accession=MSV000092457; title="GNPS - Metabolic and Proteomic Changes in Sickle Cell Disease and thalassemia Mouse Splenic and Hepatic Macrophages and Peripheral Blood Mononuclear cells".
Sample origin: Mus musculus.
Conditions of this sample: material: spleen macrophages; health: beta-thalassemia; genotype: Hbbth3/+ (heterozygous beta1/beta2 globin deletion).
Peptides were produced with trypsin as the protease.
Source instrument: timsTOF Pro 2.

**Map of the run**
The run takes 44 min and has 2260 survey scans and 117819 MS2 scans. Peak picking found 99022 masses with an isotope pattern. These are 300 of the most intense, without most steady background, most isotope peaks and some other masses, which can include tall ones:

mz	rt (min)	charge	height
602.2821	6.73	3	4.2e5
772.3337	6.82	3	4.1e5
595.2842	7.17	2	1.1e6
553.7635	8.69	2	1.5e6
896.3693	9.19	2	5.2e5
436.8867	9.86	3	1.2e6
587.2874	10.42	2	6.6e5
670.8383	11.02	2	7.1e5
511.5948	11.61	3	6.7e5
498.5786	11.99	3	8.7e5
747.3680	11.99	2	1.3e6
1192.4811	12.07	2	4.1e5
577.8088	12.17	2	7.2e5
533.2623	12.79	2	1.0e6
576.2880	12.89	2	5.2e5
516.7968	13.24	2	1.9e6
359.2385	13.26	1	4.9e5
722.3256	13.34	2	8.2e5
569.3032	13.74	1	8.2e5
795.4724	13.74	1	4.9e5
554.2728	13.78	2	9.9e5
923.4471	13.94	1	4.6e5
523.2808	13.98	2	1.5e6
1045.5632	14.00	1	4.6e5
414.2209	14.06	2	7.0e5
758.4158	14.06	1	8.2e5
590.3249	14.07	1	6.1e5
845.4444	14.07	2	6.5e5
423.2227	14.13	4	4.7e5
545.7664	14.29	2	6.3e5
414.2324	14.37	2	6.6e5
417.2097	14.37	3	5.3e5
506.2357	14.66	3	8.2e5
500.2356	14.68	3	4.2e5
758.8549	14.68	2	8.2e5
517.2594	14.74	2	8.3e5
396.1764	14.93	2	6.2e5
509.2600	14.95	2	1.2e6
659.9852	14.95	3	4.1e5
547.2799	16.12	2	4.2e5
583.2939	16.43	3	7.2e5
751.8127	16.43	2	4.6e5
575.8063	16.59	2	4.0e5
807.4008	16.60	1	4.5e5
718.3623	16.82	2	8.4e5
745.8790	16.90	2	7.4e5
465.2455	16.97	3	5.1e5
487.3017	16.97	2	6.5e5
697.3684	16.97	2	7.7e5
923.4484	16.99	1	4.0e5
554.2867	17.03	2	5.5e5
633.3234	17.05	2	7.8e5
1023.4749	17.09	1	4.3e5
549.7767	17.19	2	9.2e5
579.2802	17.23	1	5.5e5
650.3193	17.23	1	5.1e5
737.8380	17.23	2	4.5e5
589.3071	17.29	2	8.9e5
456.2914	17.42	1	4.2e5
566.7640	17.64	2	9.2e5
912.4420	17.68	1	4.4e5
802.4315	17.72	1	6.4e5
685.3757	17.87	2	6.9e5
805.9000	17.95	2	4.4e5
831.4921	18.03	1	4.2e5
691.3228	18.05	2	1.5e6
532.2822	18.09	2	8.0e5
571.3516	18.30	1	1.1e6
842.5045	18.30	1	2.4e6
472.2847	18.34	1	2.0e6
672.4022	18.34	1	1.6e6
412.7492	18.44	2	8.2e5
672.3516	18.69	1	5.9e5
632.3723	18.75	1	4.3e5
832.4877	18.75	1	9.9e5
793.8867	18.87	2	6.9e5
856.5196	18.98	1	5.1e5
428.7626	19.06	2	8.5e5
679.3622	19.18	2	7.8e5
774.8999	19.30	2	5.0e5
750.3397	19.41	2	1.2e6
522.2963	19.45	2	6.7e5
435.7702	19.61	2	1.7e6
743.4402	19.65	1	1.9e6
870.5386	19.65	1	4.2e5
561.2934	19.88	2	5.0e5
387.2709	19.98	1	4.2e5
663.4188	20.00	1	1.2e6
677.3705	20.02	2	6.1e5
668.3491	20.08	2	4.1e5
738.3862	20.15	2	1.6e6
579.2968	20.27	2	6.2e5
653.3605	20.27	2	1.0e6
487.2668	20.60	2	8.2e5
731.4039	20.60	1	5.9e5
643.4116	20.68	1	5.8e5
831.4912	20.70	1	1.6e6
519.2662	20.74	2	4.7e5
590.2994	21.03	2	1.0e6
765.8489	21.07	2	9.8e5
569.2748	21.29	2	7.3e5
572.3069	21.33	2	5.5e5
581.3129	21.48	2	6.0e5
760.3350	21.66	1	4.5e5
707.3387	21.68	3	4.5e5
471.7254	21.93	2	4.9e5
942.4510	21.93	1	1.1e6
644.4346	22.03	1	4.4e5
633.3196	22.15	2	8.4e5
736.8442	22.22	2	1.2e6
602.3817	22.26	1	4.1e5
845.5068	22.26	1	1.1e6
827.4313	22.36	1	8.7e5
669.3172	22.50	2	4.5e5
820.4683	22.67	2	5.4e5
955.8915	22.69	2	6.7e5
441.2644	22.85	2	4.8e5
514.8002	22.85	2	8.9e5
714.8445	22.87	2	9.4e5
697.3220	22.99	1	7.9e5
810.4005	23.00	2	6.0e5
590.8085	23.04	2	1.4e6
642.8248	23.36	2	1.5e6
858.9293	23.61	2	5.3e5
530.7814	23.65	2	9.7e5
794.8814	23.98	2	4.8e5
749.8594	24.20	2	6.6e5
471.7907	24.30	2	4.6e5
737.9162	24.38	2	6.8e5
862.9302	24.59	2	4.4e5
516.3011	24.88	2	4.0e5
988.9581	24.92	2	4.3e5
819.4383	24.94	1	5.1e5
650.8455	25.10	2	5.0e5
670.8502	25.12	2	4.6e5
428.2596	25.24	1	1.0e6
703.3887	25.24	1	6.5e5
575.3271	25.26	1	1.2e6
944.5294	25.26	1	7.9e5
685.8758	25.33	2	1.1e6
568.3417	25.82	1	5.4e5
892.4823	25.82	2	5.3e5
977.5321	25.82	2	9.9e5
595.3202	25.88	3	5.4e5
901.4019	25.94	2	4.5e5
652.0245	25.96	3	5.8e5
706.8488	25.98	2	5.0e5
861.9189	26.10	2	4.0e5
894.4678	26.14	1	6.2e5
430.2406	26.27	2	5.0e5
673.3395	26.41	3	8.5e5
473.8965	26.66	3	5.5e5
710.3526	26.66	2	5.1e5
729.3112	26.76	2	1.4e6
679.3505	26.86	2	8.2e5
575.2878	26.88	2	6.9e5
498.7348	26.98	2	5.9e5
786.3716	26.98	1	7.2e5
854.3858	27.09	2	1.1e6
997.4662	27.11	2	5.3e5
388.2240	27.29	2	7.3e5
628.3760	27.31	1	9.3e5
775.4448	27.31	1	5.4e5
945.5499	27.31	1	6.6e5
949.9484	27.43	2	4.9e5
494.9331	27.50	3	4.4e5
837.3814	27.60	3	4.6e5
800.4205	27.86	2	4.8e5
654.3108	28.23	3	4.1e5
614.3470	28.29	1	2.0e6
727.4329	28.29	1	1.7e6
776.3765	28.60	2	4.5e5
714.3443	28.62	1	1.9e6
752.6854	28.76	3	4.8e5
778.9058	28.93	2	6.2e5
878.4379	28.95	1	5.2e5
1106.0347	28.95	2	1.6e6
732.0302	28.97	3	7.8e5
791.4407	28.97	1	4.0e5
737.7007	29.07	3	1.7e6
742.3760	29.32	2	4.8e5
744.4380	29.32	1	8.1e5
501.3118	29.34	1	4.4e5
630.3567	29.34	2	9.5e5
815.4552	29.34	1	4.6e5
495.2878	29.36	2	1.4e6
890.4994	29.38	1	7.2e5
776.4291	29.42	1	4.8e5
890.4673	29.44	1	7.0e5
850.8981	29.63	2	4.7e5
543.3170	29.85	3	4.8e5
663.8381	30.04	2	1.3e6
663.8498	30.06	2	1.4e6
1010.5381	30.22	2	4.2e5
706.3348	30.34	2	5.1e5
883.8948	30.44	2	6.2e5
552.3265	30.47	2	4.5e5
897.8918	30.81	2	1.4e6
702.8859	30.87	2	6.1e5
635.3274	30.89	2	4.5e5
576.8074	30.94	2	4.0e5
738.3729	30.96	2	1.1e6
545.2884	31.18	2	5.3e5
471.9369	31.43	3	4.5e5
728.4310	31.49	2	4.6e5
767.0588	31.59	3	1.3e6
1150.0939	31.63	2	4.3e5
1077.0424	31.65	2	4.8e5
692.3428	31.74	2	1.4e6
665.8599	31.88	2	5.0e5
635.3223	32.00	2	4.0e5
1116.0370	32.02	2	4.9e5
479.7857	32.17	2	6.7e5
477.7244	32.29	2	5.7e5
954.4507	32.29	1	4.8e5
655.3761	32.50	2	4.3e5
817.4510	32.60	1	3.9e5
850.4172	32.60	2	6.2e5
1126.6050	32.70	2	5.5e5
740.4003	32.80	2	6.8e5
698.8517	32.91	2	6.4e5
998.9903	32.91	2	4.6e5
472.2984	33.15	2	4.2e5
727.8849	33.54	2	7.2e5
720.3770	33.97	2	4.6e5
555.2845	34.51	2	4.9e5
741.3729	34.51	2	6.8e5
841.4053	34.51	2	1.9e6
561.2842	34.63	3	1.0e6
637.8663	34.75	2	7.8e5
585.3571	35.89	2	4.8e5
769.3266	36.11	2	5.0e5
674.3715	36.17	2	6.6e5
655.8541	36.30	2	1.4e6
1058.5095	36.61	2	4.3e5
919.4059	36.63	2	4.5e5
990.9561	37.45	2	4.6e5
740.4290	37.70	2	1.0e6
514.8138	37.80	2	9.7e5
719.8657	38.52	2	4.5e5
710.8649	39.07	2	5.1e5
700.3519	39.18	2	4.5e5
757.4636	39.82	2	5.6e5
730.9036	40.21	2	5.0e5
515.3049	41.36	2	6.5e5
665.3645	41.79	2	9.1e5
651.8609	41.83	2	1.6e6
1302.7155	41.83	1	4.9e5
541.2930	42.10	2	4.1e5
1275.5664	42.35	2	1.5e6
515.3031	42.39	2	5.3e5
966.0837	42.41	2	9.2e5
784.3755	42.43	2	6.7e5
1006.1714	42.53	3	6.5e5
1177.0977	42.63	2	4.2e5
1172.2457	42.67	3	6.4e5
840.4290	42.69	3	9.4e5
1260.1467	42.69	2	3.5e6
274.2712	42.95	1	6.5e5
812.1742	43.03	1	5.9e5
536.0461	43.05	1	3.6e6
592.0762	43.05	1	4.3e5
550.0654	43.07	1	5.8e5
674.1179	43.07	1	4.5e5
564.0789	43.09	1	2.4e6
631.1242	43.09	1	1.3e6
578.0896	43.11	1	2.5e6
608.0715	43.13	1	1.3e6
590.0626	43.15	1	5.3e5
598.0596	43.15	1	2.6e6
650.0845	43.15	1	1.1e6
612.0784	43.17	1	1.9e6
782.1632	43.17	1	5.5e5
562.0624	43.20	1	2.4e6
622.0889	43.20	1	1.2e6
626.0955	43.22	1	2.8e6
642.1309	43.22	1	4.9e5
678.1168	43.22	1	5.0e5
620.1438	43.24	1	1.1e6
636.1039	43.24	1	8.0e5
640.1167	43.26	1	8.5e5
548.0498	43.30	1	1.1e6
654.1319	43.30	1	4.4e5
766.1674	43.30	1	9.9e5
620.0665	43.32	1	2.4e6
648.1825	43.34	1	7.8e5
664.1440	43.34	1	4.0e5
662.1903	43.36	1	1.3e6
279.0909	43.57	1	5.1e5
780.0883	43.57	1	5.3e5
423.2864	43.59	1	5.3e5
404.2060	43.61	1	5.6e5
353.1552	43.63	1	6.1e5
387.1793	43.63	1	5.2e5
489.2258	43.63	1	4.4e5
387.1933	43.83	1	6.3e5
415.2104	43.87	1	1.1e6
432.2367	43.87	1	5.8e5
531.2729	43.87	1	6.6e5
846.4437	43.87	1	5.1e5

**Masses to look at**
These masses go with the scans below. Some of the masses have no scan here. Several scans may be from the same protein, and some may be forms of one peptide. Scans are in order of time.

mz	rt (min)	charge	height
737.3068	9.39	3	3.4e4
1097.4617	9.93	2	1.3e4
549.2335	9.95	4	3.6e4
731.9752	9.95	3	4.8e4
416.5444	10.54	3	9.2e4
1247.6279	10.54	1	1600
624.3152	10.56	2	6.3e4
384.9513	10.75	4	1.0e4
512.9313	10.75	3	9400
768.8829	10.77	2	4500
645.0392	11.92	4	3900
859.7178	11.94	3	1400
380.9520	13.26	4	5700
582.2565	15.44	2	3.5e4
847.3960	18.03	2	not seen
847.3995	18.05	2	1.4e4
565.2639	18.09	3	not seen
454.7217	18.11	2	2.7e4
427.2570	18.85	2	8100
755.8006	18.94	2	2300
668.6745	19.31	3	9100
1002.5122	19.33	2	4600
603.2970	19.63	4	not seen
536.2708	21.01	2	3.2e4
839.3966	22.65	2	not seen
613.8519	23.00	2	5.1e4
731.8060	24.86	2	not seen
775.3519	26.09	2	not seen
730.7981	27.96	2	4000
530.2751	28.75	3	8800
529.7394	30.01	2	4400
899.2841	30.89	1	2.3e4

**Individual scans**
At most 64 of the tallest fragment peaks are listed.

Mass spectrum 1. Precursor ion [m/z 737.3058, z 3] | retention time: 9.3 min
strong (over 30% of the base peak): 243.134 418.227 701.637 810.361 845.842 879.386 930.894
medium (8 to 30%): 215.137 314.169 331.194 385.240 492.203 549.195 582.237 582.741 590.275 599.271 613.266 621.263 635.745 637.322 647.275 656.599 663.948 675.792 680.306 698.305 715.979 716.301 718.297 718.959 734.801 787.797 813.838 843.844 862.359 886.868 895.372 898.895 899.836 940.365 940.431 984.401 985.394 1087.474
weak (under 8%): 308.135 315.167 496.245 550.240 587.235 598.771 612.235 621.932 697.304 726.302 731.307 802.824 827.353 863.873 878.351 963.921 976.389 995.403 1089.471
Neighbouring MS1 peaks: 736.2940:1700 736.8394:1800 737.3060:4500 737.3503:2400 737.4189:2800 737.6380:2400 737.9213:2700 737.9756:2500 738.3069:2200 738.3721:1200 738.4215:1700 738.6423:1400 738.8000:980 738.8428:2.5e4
Suggested sequence: LEAVSHTSDM[Oxidation]H[Oxidation]C[Carbamidomethyl]GYGDSPSK (0.40); else none of these (0.60)
Labelled peaks: a2 215.137, b2 243.134, b3 314.169, y3 331.194, y4 418.227, y6 590.275, y11^2 635.745, b6 637.322, y18^3 656.599, p-18^3 731.307, y8 810.361, b17^2 940.365, b9 940.431, y18^2 984.401, b10 1087.474

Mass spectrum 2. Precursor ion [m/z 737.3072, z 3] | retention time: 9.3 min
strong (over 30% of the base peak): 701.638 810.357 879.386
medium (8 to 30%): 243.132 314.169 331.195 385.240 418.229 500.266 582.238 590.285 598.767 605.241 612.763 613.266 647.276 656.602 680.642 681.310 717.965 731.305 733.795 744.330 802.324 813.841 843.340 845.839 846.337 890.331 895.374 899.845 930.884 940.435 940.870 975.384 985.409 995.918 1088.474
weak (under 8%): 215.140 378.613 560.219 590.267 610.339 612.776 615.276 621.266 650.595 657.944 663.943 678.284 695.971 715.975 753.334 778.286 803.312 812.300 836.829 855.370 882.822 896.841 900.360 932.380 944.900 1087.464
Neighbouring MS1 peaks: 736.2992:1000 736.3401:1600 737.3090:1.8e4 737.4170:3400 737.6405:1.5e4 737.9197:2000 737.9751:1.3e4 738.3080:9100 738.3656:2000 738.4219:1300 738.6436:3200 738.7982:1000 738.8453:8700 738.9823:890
Suggested sequence: LEAVSHTSDM[Oxidation]H[Oxidation]C[Carbamidomethyl]GYGDSPSK (0.75); else none of these (0.25)
Labelled peaks: a2 215.140, b2 243.132, b3 314.169, y3 331.195, y4 418.229, b5 500.266, y6 590.267, p-64^3 715.975, p-18^3 731.305, y7 753.334, y14-18^2 778.286, y8 810.357, y16-18^2 890.331, b16^2 896.841, b9 940.435, y18-18^2 975.384, b10 1087.464

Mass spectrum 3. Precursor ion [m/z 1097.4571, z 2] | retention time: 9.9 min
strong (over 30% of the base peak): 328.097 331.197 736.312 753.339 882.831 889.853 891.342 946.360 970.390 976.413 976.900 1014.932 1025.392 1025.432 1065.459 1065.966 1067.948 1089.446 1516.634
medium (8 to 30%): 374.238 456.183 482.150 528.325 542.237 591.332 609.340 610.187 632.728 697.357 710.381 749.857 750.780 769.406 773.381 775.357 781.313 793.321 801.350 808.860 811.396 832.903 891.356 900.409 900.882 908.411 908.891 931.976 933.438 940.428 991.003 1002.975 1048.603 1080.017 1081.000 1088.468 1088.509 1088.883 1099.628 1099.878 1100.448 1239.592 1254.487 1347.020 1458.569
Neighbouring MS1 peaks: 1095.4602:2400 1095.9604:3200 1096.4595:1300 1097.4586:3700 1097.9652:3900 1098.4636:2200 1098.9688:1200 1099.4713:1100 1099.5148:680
Suggested sequence: LEAVSHTSDM[Oxidation]HC[Carbamidomethyl]GYGDSPSK (0.90)
Labelled peaks: y3 331.197, y7-17 736.312, y7 753.339, y16-17^2 882.831, y16^2 891.342, b9 940.428, y9 970.390, p-64^2 1065.459, p-64^2 M+1 1065.966, y10-18 1089.446, y11 1254.487

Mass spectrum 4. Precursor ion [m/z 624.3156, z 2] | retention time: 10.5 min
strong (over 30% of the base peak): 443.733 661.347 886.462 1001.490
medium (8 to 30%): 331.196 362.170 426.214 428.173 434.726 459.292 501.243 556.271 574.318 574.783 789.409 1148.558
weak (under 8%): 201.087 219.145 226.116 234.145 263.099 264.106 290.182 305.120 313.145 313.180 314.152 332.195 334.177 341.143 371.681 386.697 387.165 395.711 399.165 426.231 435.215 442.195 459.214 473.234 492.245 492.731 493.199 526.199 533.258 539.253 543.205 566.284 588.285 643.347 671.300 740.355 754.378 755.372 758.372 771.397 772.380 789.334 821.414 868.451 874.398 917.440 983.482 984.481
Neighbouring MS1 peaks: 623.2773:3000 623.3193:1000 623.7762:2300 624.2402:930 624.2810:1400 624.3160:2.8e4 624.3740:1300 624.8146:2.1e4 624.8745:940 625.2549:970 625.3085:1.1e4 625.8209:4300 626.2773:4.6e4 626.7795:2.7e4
Suggested sequence: VFDPQSDKPSK (0.99)
Labelled peaks: a2 219.145, PQ internal 226.116, y2 234.145, y3 331.196, a3 334.177, DPQ internal 341.143, b3 362.170, y7-17^2 386.697, DPQS internal 428.173, y8-18^2 434.726, y8-17^2 435.215, y8^2 443.733, b8^2 459.214, y4 459.292, y9-18^2 492.245, y9-17^2 492.731, y9^2 501.243, PQSDK internal 556.271, y5 574.318, y10^2 574.783, y6-18 643.347, y6 661.347, y7-18 771.397, y7-17 772.380, b7 789.334, y7 789.409, y8-18 868.451, y8 886.462, b8 917.440, y9-18 983.482, y9 1001.490, y10 1148.558

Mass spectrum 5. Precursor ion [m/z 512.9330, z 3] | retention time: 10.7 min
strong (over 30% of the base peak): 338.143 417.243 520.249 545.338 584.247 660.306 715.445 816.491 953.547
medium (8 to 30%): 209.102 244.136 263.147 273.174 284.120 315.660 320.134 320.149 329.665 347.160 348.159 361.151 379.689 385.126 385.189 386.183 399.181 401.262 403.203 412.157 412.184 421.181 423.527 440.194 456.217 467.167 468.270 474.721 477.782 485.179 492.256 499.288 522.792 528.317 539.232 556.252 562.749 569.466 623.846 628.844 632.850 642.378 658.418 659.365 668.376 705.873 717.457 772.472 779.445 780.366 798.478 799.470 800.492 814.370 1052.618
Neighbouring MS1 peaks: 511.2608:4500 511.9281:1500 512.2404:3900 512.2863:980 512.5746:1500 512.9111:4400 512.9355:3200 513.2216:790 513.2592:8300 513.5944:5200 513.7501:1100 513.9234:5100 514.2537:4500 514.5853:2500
Suggested sequence: HAEM[Oxidation]VHTGLKLER (0.99)
Labelled peaks: b2 209.102, y4^2 273.174, b3-18 320.134, b3 338.143, b6^2 361.151, y3 417.243, b4-64 421.181, b8^2 440.194, b4-18 467.167, y8-18^2 468.270, b4 485.179, b5-64 520.249, y4-17 528.317, y4 545.338, a5 556.252, b5 584.247, y5 658.418, y6 715.445, y7-18 798.478, y7-17 799.470, y7 816.491, y8 953.547, y9 1052.618

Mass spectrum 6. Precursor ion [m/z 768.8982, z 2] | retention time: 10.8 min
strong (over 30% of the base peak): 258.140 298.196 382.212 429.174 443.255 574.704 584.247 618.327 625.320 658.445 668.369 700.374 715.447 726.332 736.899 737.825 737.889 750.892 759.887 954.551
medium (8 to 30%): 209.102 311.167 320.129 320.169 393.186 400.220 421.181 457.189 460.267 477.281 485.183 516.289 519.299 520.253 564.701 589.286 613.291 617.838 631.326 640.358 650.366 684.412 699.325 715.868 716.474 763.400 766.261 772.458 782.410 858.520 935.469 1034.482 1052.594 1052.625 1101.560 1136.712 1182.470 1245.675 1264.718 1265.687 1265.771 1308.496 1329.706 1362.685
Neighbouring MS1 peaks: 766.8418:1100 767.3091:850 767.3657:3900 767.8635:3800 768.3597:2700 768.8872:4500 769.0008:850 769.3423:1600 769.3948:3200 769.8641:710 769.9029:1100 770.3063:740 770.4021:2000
Same neutral mass as scan 5, in a different charge state and at about the same time. Shared peaks include scan 5's b2, b4, b5, y6 and y9.
Suggested sequence: HAEM[Oxidation]VHTGLKLER (0.99)
Labelled peaks: b2 209.102, y3-17 400.220, b4-64 421.181, a4 457.189, y8^2 477.281, b4 485.183, b5-64 520.253, b5 584.247, y12-64^2 668.369, y12^2 700.374, y6 715.447, p-64^2 736.899, p-18^2 759.887, y9 1052.625, b12 1362.685

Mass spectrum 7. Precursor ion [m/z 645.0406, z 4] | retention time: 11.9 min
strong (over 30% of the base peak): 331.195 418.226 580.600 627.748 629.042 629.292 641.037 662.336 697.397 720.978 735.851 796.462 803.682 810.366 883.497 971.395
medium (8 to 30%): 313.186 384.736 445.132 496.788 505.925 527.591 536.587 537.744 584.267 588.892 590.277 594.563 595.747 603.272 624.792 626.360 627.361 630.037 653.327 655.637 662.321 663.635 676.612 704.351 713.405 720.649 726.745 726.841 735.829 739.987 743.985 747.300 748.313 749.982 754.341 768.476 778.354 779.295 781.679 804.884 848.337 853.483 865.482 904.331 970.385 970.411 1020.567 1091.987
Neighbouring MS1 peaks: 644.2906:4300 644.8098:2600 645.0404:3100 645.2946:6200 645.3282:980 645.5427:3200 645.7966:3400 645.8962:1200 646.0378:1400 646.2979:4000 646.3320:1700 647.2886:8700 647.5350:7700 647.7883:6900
Suggested sequence: AVGRLEAVSHTSDM[Oxidation]HC[Carbamidomethyl]GYGDSPSK (0.99)
Labelled peaks: y3-18 313.186, y3 331.195, y4 418.226, M[Oxidation]HC[Carbamidomethyl] internal 445.132, b15^3 536.587, y6 590.277, y16^3 594.563, y11-64^2 595.747, b6 626.360, y11^2 627.748, p-64^4 629.042, p-64^4 M+1 629.292, b13-18^2 653.327, b13^2 662.336, b7 697.397, b20^3 720.649, b20^3 M+1 720.978, b14-18^2 726.841, b14^2 735.851, y14-64^2 747.300, y14^2 779.295, b8 796.462, y8 810.366, b9-18 865.482, b9 883.497, y9 970.385, b10 1020.567

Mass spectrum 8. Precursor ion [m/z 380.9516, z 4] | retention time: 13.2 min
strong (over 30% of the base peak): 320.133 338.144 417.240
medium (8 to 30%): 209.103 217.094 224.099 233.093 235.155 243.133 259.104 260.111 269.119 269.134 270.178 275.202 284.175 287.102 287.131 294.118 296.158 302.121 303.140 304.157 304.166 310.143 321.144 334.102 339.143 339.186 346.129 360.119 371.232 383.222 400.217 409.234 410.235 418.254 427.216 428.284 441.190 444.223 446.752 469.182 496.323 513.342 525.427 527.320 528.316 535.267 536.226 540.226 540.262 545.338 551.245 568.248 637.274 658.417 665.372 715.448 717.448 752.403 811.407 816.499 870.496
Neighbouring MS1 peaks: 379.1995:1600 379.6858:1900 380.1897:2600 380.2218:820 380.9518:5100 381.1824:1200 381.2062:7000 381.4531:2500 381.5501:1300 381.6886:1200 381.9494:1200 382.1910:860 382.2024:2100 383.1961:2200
Relative to scan 5, this peptide measures about 16.00 Da lighter. Recurring here: scan 5's b2, b3, y3, y4, y5, y6 and y7. Moved by the same mass: scan 5's b4 to 469.182, b5 to 568.248.
Suggested sequence: HAEMVHTGLKLER (0.99)
Labelled peaks: b2 209.103, LE internal 243.133, y2-17 287.131, y2 304.157, a3 310.143, b3-18 320.133, b3 338.144, y3-17 400.217, y3 417.240, a4 441.190, b4 469.182, y4-18 527.320, y4-17 528.316, y4 545.338, b5 568.248, y5 658.417, y6 715.448, y7 816.499

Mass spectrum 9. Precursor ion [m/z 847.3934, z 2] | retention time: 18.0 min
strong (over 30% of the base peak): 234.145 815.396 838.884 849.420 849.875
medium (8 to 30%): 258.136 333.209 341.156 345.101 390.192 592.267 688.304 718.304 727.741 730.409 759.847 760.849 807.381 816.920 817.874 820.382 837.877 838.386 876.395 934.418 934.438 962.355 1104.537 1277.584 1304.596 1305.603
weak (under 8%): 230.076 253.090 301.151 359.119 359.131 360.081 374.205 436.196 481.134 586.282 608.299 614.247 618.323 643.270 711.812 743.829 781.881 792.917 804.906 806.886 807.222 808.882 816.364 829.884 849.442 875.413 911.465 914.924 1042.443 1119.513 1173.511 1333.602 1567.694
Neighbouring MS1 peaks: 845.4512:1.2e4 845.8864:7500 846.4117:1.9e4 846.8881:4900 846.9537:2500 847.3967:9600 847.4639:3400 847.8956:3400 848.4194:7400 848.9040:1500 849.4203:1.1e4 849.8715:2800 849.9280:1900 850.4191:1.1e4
Suggested sequence: KLGEM[Oxidation]WNNLSDNEK (0.90)
Labelled peaks: y3 390.192, b10-18^2 586.282, y5 592.267, y6-17 688.304, y12-17^2 718.304, p-18^2 838.386, p-17^2 838.884, b7 875.413, y9 1119.513, b11 1304.596, b11 M+1 1305.603

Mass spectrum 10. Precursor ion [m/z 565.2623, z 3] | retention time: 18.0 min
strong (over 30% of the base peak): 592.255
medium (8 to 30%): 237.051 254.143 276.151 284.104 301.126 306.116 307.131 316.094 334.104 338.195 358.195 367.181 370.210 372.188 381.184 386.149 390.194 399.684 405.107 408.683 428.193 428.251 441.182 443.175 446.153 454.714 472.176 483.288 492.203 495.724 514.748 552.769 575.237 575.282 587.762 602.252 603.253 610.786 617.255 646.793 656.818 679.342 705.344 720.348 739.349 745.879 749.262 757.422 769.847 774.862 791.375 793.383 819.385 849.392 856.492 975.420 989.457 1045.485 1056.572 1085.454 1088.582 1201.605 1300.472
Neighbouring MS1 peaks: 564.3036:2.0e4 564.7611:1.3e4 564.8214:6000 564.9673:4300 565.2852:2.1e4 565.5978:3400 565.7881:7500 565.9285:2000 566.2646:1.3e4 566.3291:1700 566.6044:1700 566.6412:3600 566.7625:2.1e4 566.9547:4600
Suggested sequence: KLGEM[Oxidation]WNNLSDNEK (0.99)
Labelled peaks: y2 276.151, GEM[Oxidation]-18 internal 316.094, GEM[Oxidation] internal 334.104, y3-18 372.188, b6^2 381.184, y3 390.194, b4 428.251, SDNE internal 446.153, y5-17 575.237, b5 575.282, y5 592.255, y6 705.344, y7 819.385, b8 989.457

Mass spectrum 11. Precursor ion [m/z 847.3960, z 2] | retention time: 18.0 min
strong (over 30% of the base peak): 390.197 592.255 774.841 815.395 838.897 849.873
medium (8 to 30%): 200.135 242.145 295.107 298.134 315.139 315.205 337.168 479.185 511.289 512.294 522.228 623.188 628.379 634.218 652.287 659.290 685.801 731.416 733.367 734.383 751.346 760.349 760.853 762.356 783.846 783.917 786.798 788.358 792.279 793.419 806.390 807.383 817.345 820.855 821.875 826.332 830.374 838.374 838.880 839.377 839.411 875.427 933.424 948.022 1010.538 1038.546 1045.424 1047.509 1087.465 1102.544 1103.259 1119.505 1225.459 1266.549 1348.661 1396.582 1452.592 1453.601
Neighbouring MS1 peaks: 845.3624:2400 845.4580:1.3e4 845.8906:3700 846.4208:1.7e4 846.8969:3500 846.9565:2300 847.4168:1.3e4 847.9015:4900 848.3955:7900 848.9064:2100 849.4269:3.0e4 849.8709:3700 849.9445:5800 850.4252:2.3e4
The same precursor as scan 9 and at about the same time. The peaks in common include scan 9's y3, y5 and y9.
Suggested sequence: KLGEM[Oxidation]WNNLSDNEK (0.90)
Labelled peaks: y3 390.197, b5-64 511.289, y5 592.255, y13-17^2 774.841, p-64^2 815.395, p-17^2 838.880, p-17^2 M+1 839.377, y8 933.424, y9 1119.505, y10 1266.549, y12 1452.592, y12 M+1 1453.601

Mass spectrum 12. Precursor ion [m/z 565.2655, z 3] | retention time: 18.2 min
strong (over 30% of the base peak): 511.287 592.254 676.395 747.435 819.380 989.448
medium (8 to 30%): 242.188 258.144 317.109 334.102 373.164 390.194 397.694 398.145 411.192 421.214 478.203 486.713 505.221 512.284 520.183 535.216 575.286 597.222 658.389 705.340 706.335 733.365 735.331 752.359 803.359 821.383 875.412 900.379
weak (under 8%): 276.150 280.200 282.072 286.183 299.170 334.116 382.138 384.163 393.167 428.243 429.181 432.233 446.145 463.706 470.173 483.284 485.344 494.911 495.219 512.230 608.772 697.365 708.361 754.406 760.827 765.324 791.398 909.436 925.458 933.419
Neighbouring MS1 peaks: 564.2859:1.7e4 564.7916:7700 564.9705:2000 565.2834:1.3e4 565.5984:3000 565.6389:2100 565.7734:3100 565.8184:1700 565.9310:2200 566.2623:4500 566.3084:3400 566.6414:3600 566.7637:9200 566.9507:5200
The same neutral mass as scan 9, in a different charge state and at about the same time. The peaks in common include scan 9's b7, y3 and y5.
Suggested sequence: KLGEM[Oxidation]WNNLSDNEK (0.99)
Labelled peaks: b2 242.188, y2-18 258.144, y2 276.150, SDN internal 317.109, GEM[Oxidation] internal 334.102, y3-17 373.164, y3 390.194, b4 428.243, b8-17^2 486.713, b8^2 495.219, y4 505.221, b5-64 511.287, GEM[Oxidation]W internal 520.183, b5 575.286, y5 592.254, b6-64 697.365, y6 705.340, b13-18^2 765.324, y7 819.380, b7 875.412, y8 933.419, b8 989.448

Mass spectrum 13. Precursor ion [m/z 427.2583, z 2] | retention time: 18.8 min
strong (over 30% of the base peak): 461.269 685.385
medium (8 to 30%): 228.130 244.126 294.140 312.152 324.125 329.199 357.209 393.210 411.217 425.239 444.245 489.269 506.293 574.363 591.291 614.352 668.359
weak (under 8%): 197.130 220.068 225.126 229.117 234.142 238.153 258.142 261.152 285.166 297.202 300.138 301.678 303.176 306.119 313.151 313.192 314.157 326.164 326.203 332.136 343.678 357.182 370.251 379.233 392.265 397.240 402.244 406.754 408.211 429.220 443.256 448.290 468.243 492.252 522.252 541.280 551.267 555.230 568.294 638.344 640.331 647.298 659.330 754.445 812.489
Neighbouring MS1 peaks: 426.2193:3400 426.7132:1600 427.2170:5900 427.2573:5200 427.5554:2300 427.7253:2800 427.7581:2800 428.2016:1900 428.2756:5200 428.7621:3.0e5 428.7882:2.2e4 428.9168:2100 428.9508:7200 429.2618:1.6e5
Suggested sequence: VPT[Dehydrated]ISINK (0.90)
Labelled peaks: b2 197.130, y2-17 244.126, y2 261.152, y6^2 329.199, y3-17 357.209, y4-18 443.256, y4-17 444.245, y4 461.269, y5 574.363, y7 754.445

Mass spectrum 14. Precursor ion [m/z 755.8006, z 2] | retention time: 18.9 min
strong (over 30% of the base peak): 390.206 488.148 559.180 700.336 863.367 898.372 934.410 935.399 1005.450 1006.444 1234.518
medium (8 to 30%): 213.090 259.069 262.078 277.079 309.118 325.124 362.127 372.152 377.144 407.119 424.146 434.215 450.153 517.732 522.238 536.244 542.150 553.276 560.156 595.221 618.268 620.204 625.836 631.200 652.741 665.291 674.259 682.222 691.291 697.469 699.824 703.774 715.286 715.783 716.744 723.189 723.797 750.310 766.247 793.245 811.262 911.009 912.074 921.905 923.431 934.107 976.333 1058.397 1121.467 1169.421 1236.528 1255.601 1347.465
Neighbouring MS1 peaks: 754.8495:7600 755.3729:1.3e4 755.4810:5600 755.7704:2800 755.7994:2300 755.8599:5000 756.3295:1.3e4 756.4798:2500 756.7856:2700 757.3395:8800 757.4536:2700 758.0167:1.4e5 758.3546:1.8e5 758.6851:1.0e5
Suggested sequence: EM[Oxidation]NDAAM[Dioxidation]FYTNR (0.90)
Labelled peaks: b2-64 213.090, NDAA internal 372.152, y3 390.206, b4-18 488.148, y4-17 536.244, y4 553.276, b5-18 559.180, b5-17 560.156, b6-17 631.200, y11^2 691.291, y5 700.336, b7-18 793.245, b7 811.262, y6 863.367, y7 934.410, y8 1005.450, y10 1234.518

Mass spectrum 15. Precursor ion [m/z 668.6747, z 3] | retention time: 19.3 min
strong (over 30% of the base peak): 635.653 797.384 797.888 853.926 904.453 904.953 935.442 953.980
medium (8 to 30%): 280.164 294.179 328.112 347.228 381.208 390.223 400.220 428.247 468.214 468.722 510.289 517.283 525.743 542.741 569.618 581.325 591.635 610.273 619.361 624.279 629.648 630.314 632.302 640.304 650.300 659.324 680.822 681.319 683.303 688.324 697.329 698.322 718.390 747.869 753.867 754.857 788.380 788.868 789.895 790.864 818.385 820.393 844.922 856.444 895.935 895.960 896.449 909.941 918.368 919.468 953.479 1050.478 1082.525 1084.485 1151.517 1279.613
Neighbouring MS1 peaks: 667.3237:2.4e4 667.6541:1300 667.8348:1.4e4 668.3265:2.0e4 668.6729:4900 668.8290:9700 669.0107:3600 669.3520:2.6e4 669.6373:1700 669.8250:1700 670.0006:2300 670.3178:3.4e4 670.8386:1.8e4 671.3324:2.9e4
Suggested sequence: VPTISINKTDGC[Carbamidomethyl]HAYLSK (0.99)
Labelled peaks: b3-18 280.164, y3 347.228, ISIN internal 428.247, y4 510.289, y9^2 525.743, y15^3 569.618, y5 581.325, y17^3 635.653, y11^2 640.304, y12-18^2 688.324, y12^2 697.329, y6 718.390, b14^2 747.869, y13^2 753.867, y14-18^2 788.380, y14-17^2 788.868, y14^2 797.384, y14^2 M+1 797.888, b15-18^2 820.393, y15-18^2 844.922, y15^2 853.926, y16-17^2 895.935, y16^2 904.453, y16^2 M+1 904.953, y8 935.442, y9 1050.478, y10 1151.517, y11 1279.613

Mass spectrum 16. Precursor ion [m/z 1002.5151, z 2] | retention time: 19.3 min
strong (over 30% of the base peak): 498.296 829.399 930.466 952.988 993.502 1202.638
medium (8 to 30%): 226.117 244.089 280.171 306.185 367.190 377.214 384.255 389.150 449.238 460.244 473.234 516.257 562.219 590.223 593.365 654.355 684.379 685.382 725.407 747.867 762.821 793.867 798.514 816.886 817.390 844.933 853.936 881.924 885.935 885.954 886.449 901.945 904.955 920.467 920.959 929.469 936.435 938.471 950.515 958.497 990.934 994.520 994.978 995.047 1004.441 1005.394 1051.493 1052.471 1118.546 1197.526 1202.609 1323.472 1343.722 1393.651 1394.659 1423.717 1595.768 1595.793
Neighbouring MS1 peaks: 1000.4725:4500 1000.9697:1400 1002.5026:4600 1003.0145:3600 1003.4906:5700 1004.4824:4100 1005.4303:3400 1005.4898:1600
Suggested sequence: VPTISINKTDGC[Carbamidomethyl]HAYLSK (0.99)
Labelled peaks: b3-18 280.171, b5 498.296, b6-18 593.365, b14^2 747.867, b15^2 829.399, y15-18^2 844.933, y15^2 853.936, b16^2 885.954, b16^2 M+1 886.449, b17-18^2 920.467, b17-17^2 920.959, b17^2 929.469, y17^2 952.988, p-18^2 993.502, y12 1393.651, y12 M+1 1394.659, b13 1423.717

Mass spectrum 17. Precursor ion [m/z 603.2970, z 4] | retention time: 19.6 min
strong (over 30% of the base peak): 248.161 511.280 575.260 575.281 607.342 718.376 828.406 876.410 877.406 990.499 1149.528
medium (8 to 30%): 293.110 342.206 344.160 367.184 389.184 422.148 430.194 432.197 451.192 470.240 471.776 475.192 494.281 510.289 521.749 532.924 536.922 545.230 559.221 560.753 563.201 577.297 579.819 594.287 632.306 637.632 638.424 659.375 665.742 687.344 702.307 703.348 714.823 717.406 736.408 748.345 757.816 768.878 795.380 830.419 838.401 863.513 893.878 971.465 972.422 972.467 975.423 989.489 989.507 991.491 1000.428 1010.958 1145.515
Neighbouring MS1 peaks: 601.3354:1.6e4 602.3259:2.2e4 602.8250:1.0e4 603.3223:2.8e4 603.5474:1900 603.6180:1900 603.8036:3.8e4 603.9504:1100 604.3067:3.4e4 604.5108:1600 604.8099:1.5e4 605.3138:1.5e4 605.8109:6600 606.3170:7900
Suggested sequence: KLGEM[Oxidation]WNNLSDNEKQPYVTK (0.90)
Labelled peaks: y2 248.161, y4 510.289, b5 575.281, y5 607.342, y6-18 717.406, y6-17 718.376, b14^2 838.401, y7 863.513, b8-17 972.422

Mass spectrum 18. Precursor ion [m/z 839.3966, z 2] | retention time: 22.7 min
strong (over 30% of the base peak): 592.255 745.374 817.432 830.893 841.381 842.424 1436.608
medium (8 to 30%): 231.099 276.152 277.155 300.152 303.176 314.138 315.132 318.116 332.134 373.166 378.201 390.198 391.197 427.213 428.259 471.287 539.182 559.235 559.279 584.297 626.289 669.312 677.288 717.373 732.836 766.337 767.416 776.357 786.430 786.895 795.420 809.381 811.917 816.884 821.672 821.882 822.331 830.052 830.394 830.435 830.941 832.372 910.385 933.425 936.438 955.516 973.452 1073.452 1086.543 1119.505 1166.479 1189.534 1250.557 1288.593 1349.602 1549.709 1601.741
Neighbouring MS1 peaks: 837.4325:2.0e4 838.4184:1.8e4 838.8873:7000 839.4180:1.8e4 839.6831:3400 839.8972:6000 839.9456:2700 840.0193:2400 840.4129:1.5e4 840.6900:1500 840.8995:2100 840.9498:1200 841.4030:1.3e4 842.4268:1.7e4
Against scan 10, the neutral mass is about 15.99 Da lighter. Shared peaks include scan 10's b4, y2, y3 and y5. Moved by the same mass: scan 10's b8 to 973.452.
Suggested sequence: KLGEMWNNLSDNEK (0.99)
Labelled peaks: y2 276.152, y3-17 373.166, y3 390.198, b4 428.259, y5 592.255, a6 717.373, b6 745.374, b13^2 766.337, p-18^2 830.394, p-17^2 830.893, y8 933.425, b8 973.452, b9 1086.543, y9 1119.505, y10 1250.557, b11 1288.593, y12 1436.608, y13 1549.709

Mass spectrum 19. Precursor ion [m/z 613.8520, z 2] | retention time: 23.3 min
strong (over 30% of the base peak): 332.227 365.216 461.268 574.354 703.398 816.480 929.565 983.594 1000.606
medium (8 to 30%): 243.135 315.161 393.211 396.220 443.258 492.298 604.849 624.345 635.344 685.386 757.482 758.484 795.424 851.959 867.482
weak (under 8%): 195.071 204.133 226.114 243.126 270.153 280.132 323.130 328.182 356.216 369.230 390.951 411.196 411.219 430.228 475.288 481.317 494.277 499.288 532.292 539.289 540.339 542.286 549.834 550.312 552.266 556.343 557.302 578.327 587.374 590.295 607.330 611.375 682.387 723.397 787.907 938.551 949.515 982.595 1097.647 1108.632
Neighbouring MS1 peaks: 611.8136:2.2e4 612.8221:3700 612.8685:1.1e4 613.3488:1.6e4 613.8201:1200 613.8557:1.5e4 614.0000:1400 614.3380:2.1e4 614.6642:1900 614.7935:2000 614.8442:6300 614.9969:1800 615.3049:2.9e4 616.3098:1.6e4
Suggested sequence: EPALLELEGKK (0.99)
Labelled peaks: LE internal 243.135, b3-18 280.132, y3 332.227, LLE internal 356.216, b4-18 393.211, b4 411.219, y4-18 443.258, y4 461.268, y9-17^2 492.298, b10-17^2 532.292, y5-18 556.343, y5 574.354, p-18^2 604.849, b6-18 635.344, y6-18 685.386, y6 703.398, y7 816.480, y8 929.565, y9-18 982.595, y9-17 983.594, y9 1000.606, y10 1097.647

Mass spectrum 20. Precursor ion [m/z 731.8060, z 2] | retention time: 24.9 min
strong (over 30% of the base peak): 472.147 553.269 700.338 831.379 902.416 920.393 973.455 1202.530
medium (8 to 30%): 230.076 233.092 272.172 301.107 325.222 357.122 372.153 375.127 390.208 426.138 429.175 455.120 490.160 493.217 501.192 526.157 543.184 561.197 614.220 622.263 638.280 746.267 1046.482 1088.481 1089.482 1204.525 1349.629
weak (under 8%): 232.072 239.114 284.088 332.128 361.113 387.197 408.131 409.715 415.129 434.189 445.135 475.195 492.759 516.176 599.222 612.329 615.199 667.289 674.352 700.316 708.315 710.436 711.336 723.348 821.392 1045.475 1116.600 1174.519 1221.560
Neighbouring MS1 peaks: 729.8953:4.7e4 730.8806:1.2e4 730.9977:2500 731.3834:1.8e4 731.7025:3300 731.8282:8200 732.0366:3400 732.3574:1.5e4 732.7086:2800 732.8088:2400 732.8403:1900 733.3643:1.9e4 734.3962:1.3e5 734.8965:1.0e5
Against scan 14, this peptide measures about 47.99 Da lighter. The peaks in common include scan 14's y3, y4 and y5. Shifted by that mass, divided by the ion's charge: scan 14's y11^2 to 667.289.
Suggested sequence: EMNDAAMFYTNR (0.99)
Labelled peaks: ND internal 230.076, a2 233.092, b3-18 357.122, NDAA internal 372.153, b3 375.127, y3 390.208, b4-18 472.147, b4 490.160, b5-18 543.184, y4 553.269, b5 561.197, b6-18 614.220, b6-17 615.199, y11^2 667.289, y5 700.338, y6 831.379, y7 902.416, y8 973.455, y9 1088.481, y9 M+1 1089.482, y10 1202.530

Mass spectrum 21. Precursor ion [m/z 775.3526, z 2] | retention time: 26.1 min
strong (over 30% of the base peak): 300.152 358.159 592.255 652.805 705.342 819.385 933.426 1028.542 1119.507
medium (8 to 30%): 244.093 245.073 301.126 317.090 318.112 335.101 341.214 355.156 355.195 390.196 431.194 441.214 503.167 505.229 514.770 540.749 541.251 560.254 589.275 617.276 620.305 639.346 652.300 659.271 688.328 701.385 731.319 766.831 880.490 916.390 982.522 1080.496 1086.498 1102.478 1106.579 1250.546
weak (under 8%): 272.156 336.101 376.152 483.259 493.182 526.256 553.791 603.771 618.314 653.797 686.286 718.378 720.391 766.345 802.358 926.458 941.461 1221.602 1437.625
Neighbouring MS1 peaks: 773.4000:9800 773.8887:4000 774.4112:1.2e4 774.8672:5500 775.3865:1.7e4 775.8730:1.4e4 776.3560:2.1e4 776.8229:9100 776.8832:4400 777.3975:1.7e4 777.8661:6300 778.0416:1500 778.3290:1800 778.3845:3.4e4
Against scan 18, the neutral mass is about 128.09 Da lighter. Recurring here: scan 18's y3, y5, y8, y9 and y10. Shifted by that mass: scan 18's b6 to 617.276 (b5 here).
Suggested sequence: LGEMWNNLSDNEK (0.99)
Labelled peaks: NE internal 244.093, a3 272.156, b3 300.152, GEM internal 318.112, y3 390.196, b4 431.194, y4 505.229, y9^2 560.254, y5 592.255, b5 617.276, y6 705.342, b6 731.319, p-18^2 766.345, p-17^2 766.831, y7-17 802.358, y7 819.385, y8-17 916.390, y8 933.426, y9-17 1102.478, y9 1119.507, y10 1250.546
Likely interfering peptide: ELSDPEGAIIYTSR (2+, m/z 775.89): y5 639.346, y8 880.490, y10 1106.579, y11 1221.602

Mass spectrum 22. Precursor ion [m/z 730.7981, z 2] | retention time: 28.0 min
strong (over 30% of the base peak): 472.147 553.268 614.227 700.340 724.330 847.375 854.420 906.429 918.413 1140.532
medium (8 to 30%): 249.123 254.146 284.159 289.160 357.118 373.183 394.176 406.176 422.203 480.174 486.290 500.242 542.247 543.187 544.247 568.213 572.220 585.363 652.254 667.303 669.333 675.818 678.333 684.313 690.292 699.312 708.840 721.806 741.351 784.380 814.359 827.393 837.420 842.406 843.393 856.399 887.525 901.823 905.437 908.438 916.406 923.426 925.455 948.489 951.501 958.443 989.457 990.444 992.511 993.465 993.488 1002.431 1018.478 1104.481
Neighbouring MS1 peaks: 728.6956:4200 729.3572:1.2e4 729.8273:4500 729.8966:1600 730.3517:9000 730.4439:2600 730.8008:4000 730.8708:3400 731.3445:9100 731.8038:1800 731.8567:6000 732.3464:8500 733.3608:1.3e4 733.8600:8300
Suggested sequence: [Glu->pyro-Glu]-EMNDAAM[Oxidation]FYTNR (0.75); else none of these (0.25)
Labelled peaks: y2 289.160, b3 357.118, y3-17 373.183, b4 472.147, b5 543.187, y4 553.268, b6 614.227, y5 700.340, p-18^2 721.806, y6 847.375, y7 918.413, y8-64 925.455, y8 989.457, y9 1104.481

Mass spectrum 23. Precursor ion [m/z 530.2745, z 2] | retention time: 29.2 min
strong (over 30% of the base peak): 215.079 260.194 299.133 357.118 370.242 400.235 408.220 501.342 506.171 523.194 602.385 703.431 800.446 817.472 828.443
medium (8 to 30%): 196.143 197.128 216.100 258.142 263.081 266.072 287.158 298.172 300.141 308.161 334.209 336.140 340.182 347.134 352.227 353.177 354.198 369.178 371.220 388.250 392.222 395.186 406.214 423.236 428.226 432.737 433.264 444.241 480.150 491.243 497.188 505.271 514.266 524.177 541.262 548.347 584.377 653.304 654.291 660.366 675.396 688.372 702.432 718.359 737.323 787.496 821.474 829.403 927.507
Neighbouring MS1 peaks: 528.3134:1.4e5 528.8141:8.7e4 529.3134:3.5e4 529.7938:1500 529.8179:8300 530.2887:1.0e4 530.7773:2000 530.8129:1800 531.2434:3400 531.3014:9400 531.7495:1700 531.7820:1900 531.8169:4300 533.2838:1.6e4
Suggested sequence: C[Carbamidomethyl]VN[Ammonia-loss]TTLQIK (0.55); else none of these (0.45)
Labelled peaks: y2 260.194, y6^2 352.227, b3 357.118, y3-18 370.242, y3-17 371.220, y3 388.250, y7-17^2 392.222, TTLQ internal 444.241, y4 501.342, y5-18 584.377, y5 602.385, b6-18 654.291, y6 703.431, y7 800.446

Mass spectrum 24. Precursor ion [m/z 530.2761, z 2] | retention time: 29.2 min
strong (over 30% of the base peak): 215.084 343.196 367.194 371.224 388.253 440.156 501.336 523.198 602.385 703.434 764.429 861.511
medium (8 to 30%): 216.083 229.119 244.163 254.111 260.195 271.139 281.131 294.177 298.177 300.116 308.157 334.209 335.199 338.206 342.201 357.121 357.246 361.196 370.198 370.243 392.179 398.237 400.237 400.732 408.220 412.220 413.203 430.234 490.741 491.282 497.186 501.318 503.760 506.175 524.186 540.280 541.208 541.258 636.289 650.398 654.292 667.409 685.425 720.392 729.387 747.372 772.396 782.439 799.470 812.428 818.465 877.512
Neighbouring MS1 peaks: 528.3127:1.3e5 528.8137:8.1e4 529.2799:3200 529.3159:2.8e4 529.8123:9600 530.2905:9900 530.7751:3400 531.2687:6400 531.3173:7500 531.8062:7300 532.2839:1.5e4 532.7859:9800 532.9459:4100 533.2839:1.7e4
Suggested sequence: C[Carbamidomethyl]VN[Ammonia-loss]TTLQIK (0.75); else none of these (0.25)
Labelled peaks: y2 260.195, N[Ammonia-loss]TT internal 300.116, TLQ internal 343.196, b3 357.121, y3-18 370.243, y3-17 371.224, y3 388.253, y7^2 400.732, N[Ammonia-loss]TTL internal 413.203, b4-18 440.156, y4 501.336, b5-18 541.208, y5 602.385, b6-18 654.292, y6-18 685.425, y6 703.434, y7-18 782.439

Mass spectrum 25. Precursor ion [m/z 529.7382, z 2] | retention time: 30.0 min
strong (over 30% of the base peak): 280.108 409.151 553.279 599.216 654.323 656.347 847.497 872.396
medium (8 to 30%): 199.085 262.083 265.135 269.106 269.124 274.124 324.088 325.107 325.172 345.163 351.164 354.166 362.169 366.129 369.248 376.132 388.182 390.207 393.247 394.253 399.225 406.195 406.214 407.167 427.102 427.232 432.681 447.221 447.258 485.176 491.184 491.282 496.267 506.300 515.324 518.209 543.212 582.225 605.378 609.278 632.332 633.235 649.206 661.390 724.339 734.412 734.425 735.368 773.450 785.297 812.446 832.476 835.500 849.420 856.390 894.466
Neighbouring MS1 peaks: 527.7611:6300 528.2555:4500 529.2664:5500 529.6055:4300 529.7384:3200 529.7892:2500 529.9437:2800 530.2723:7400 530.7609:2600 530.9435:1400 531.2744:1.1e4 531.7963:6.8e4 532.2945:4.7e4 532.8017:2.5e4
Suggested sequence: WW[Dioxidation]TC[Carbamidomethyl]FVK (0.40); else none of these (0.60)
Labelled peaks: y3 393.247, y4 553.279, y5 654.323, y6 872.396

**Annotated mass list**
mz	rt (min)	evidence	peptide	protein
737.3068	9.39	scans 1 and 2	LEAVSHTSDM[Oxidation]H[Oxidation]C[Carbamidomethyl]GYGDSPSK (uncertain)	Cap1, if the peptide is right
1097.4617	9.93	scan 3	LEAVSHTSDM[Oxidation]HC[Carbamidomethyl]GYGDSPSK	Cap1
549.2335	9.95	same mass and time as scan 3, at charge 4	LEAVSHTSDM[Oxidation]HC[Carbamidomethyl]GYGDSPSK	Cap1
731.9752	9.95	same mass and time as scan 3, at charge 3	LEAVSHTSDM[Oxidation]HC[Carbamidomethyl]GYGDSPSK	Cap1
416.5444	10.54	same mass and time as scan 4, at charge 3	VFDPQSDKPSK	Arpc3
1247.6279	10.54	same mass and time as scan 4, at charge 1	VFDPQSDKPSK	Arpc3
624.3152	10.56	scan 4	VFDPQSDKPSK	Arpc3
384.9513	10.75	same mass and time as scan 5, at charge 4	HAEM[Oxidation]VHTGLKLER	Cap1
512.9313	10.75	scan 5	HAEM[Oxidation]VHTGLKLER	Cap1
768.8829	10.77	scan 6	HAEM[Oxidation]VHTGLKLER	Cap1
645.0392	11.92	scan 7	AVGRLEAVSHTSDM[Oxidation]HC[Carbamidomethyl]GYGDSPSK	Cap1
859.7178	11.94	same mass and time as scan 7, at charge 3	AVGRLEAVSHTSDM[Oxidation]HC[Carbamidomethyl]GYGDSPSK	Cap1
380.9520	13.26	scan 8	HAEMVHTGLKLER	Cap1
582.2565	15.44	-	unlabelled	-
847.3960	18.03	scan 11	KLGEM[Oxidation]WNNLSDNEK	Hmgb3
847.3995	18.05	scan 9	KLGEM[Oxidation]WNNLSDNEK	Hmgb3
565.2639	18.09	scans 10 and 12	KLGEM[Oxidation]WNNLSDNEK	Hmgb3
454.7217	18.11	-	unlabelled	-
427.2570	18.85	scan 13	VPT[Dehydrated]ISINK	Cap1 (or a close relative)
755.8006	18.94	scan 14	EM[Oxidation]NDAAM[Dioxidation]FYTNR	Cap1
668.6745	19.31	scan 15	VPTISINKTDGC[Carbamidomethyl]HAYLSK	Cap1
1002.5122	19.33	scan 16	VPTISINKTDGC[Carbamidomethyl]HAYLSK	Cap1
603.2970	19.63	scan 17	KLGEM[Oxidation]WNNLSDNEKQPYVTK	Hmgb3
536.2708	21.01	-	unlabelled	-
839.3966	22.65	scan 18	KLGEMWNNLSDNEK	Hmgb3
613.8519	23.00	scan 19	EPALLELEGKK	Cap1
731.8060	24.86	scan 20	EMNDAAMFYTNR	Cap1
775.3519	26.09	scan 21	LGEMWNNLSDNEK	Hmgb3
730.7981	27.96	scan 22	[Glu->pyro-Glu]-EMNDAAM[Oxidation]FYTNR (uncertain)	Cap1, if the peptide is right
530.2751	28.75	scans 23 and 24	C[Carbamidomethyl]VN[Ammonia-loss]TTLQIK (uncertain)	Cap1, if the peptide is right
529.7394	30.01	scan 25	WW[Dioxidation]TC[Carbamidomethyl]FVK (only a guess)	Arpc3, if the peptide is right
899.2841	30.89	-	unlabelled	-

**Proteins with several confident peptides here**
- Scans 3, 5, 6, 7, 8, 13, 14, 15, 16, 19 and 20: 7 peptides of Adenylyl cyclase-associated protein 1 (Cap1, P40124). These scans cover residues 14-37, 71-83, 155-166, 317-327 and 404-421 of its 474 residues. 1 of the peptides could also come from a close relative. Scans 1, 2, 22, 23 and 24 may belong here too.
- Scans 9, 10, 11, 12, 17, 18 and 21: 3 peptides of High mobility group protein B3 (Hmgb3, O54879). These scans cover residues 126-145 of its 200 residues.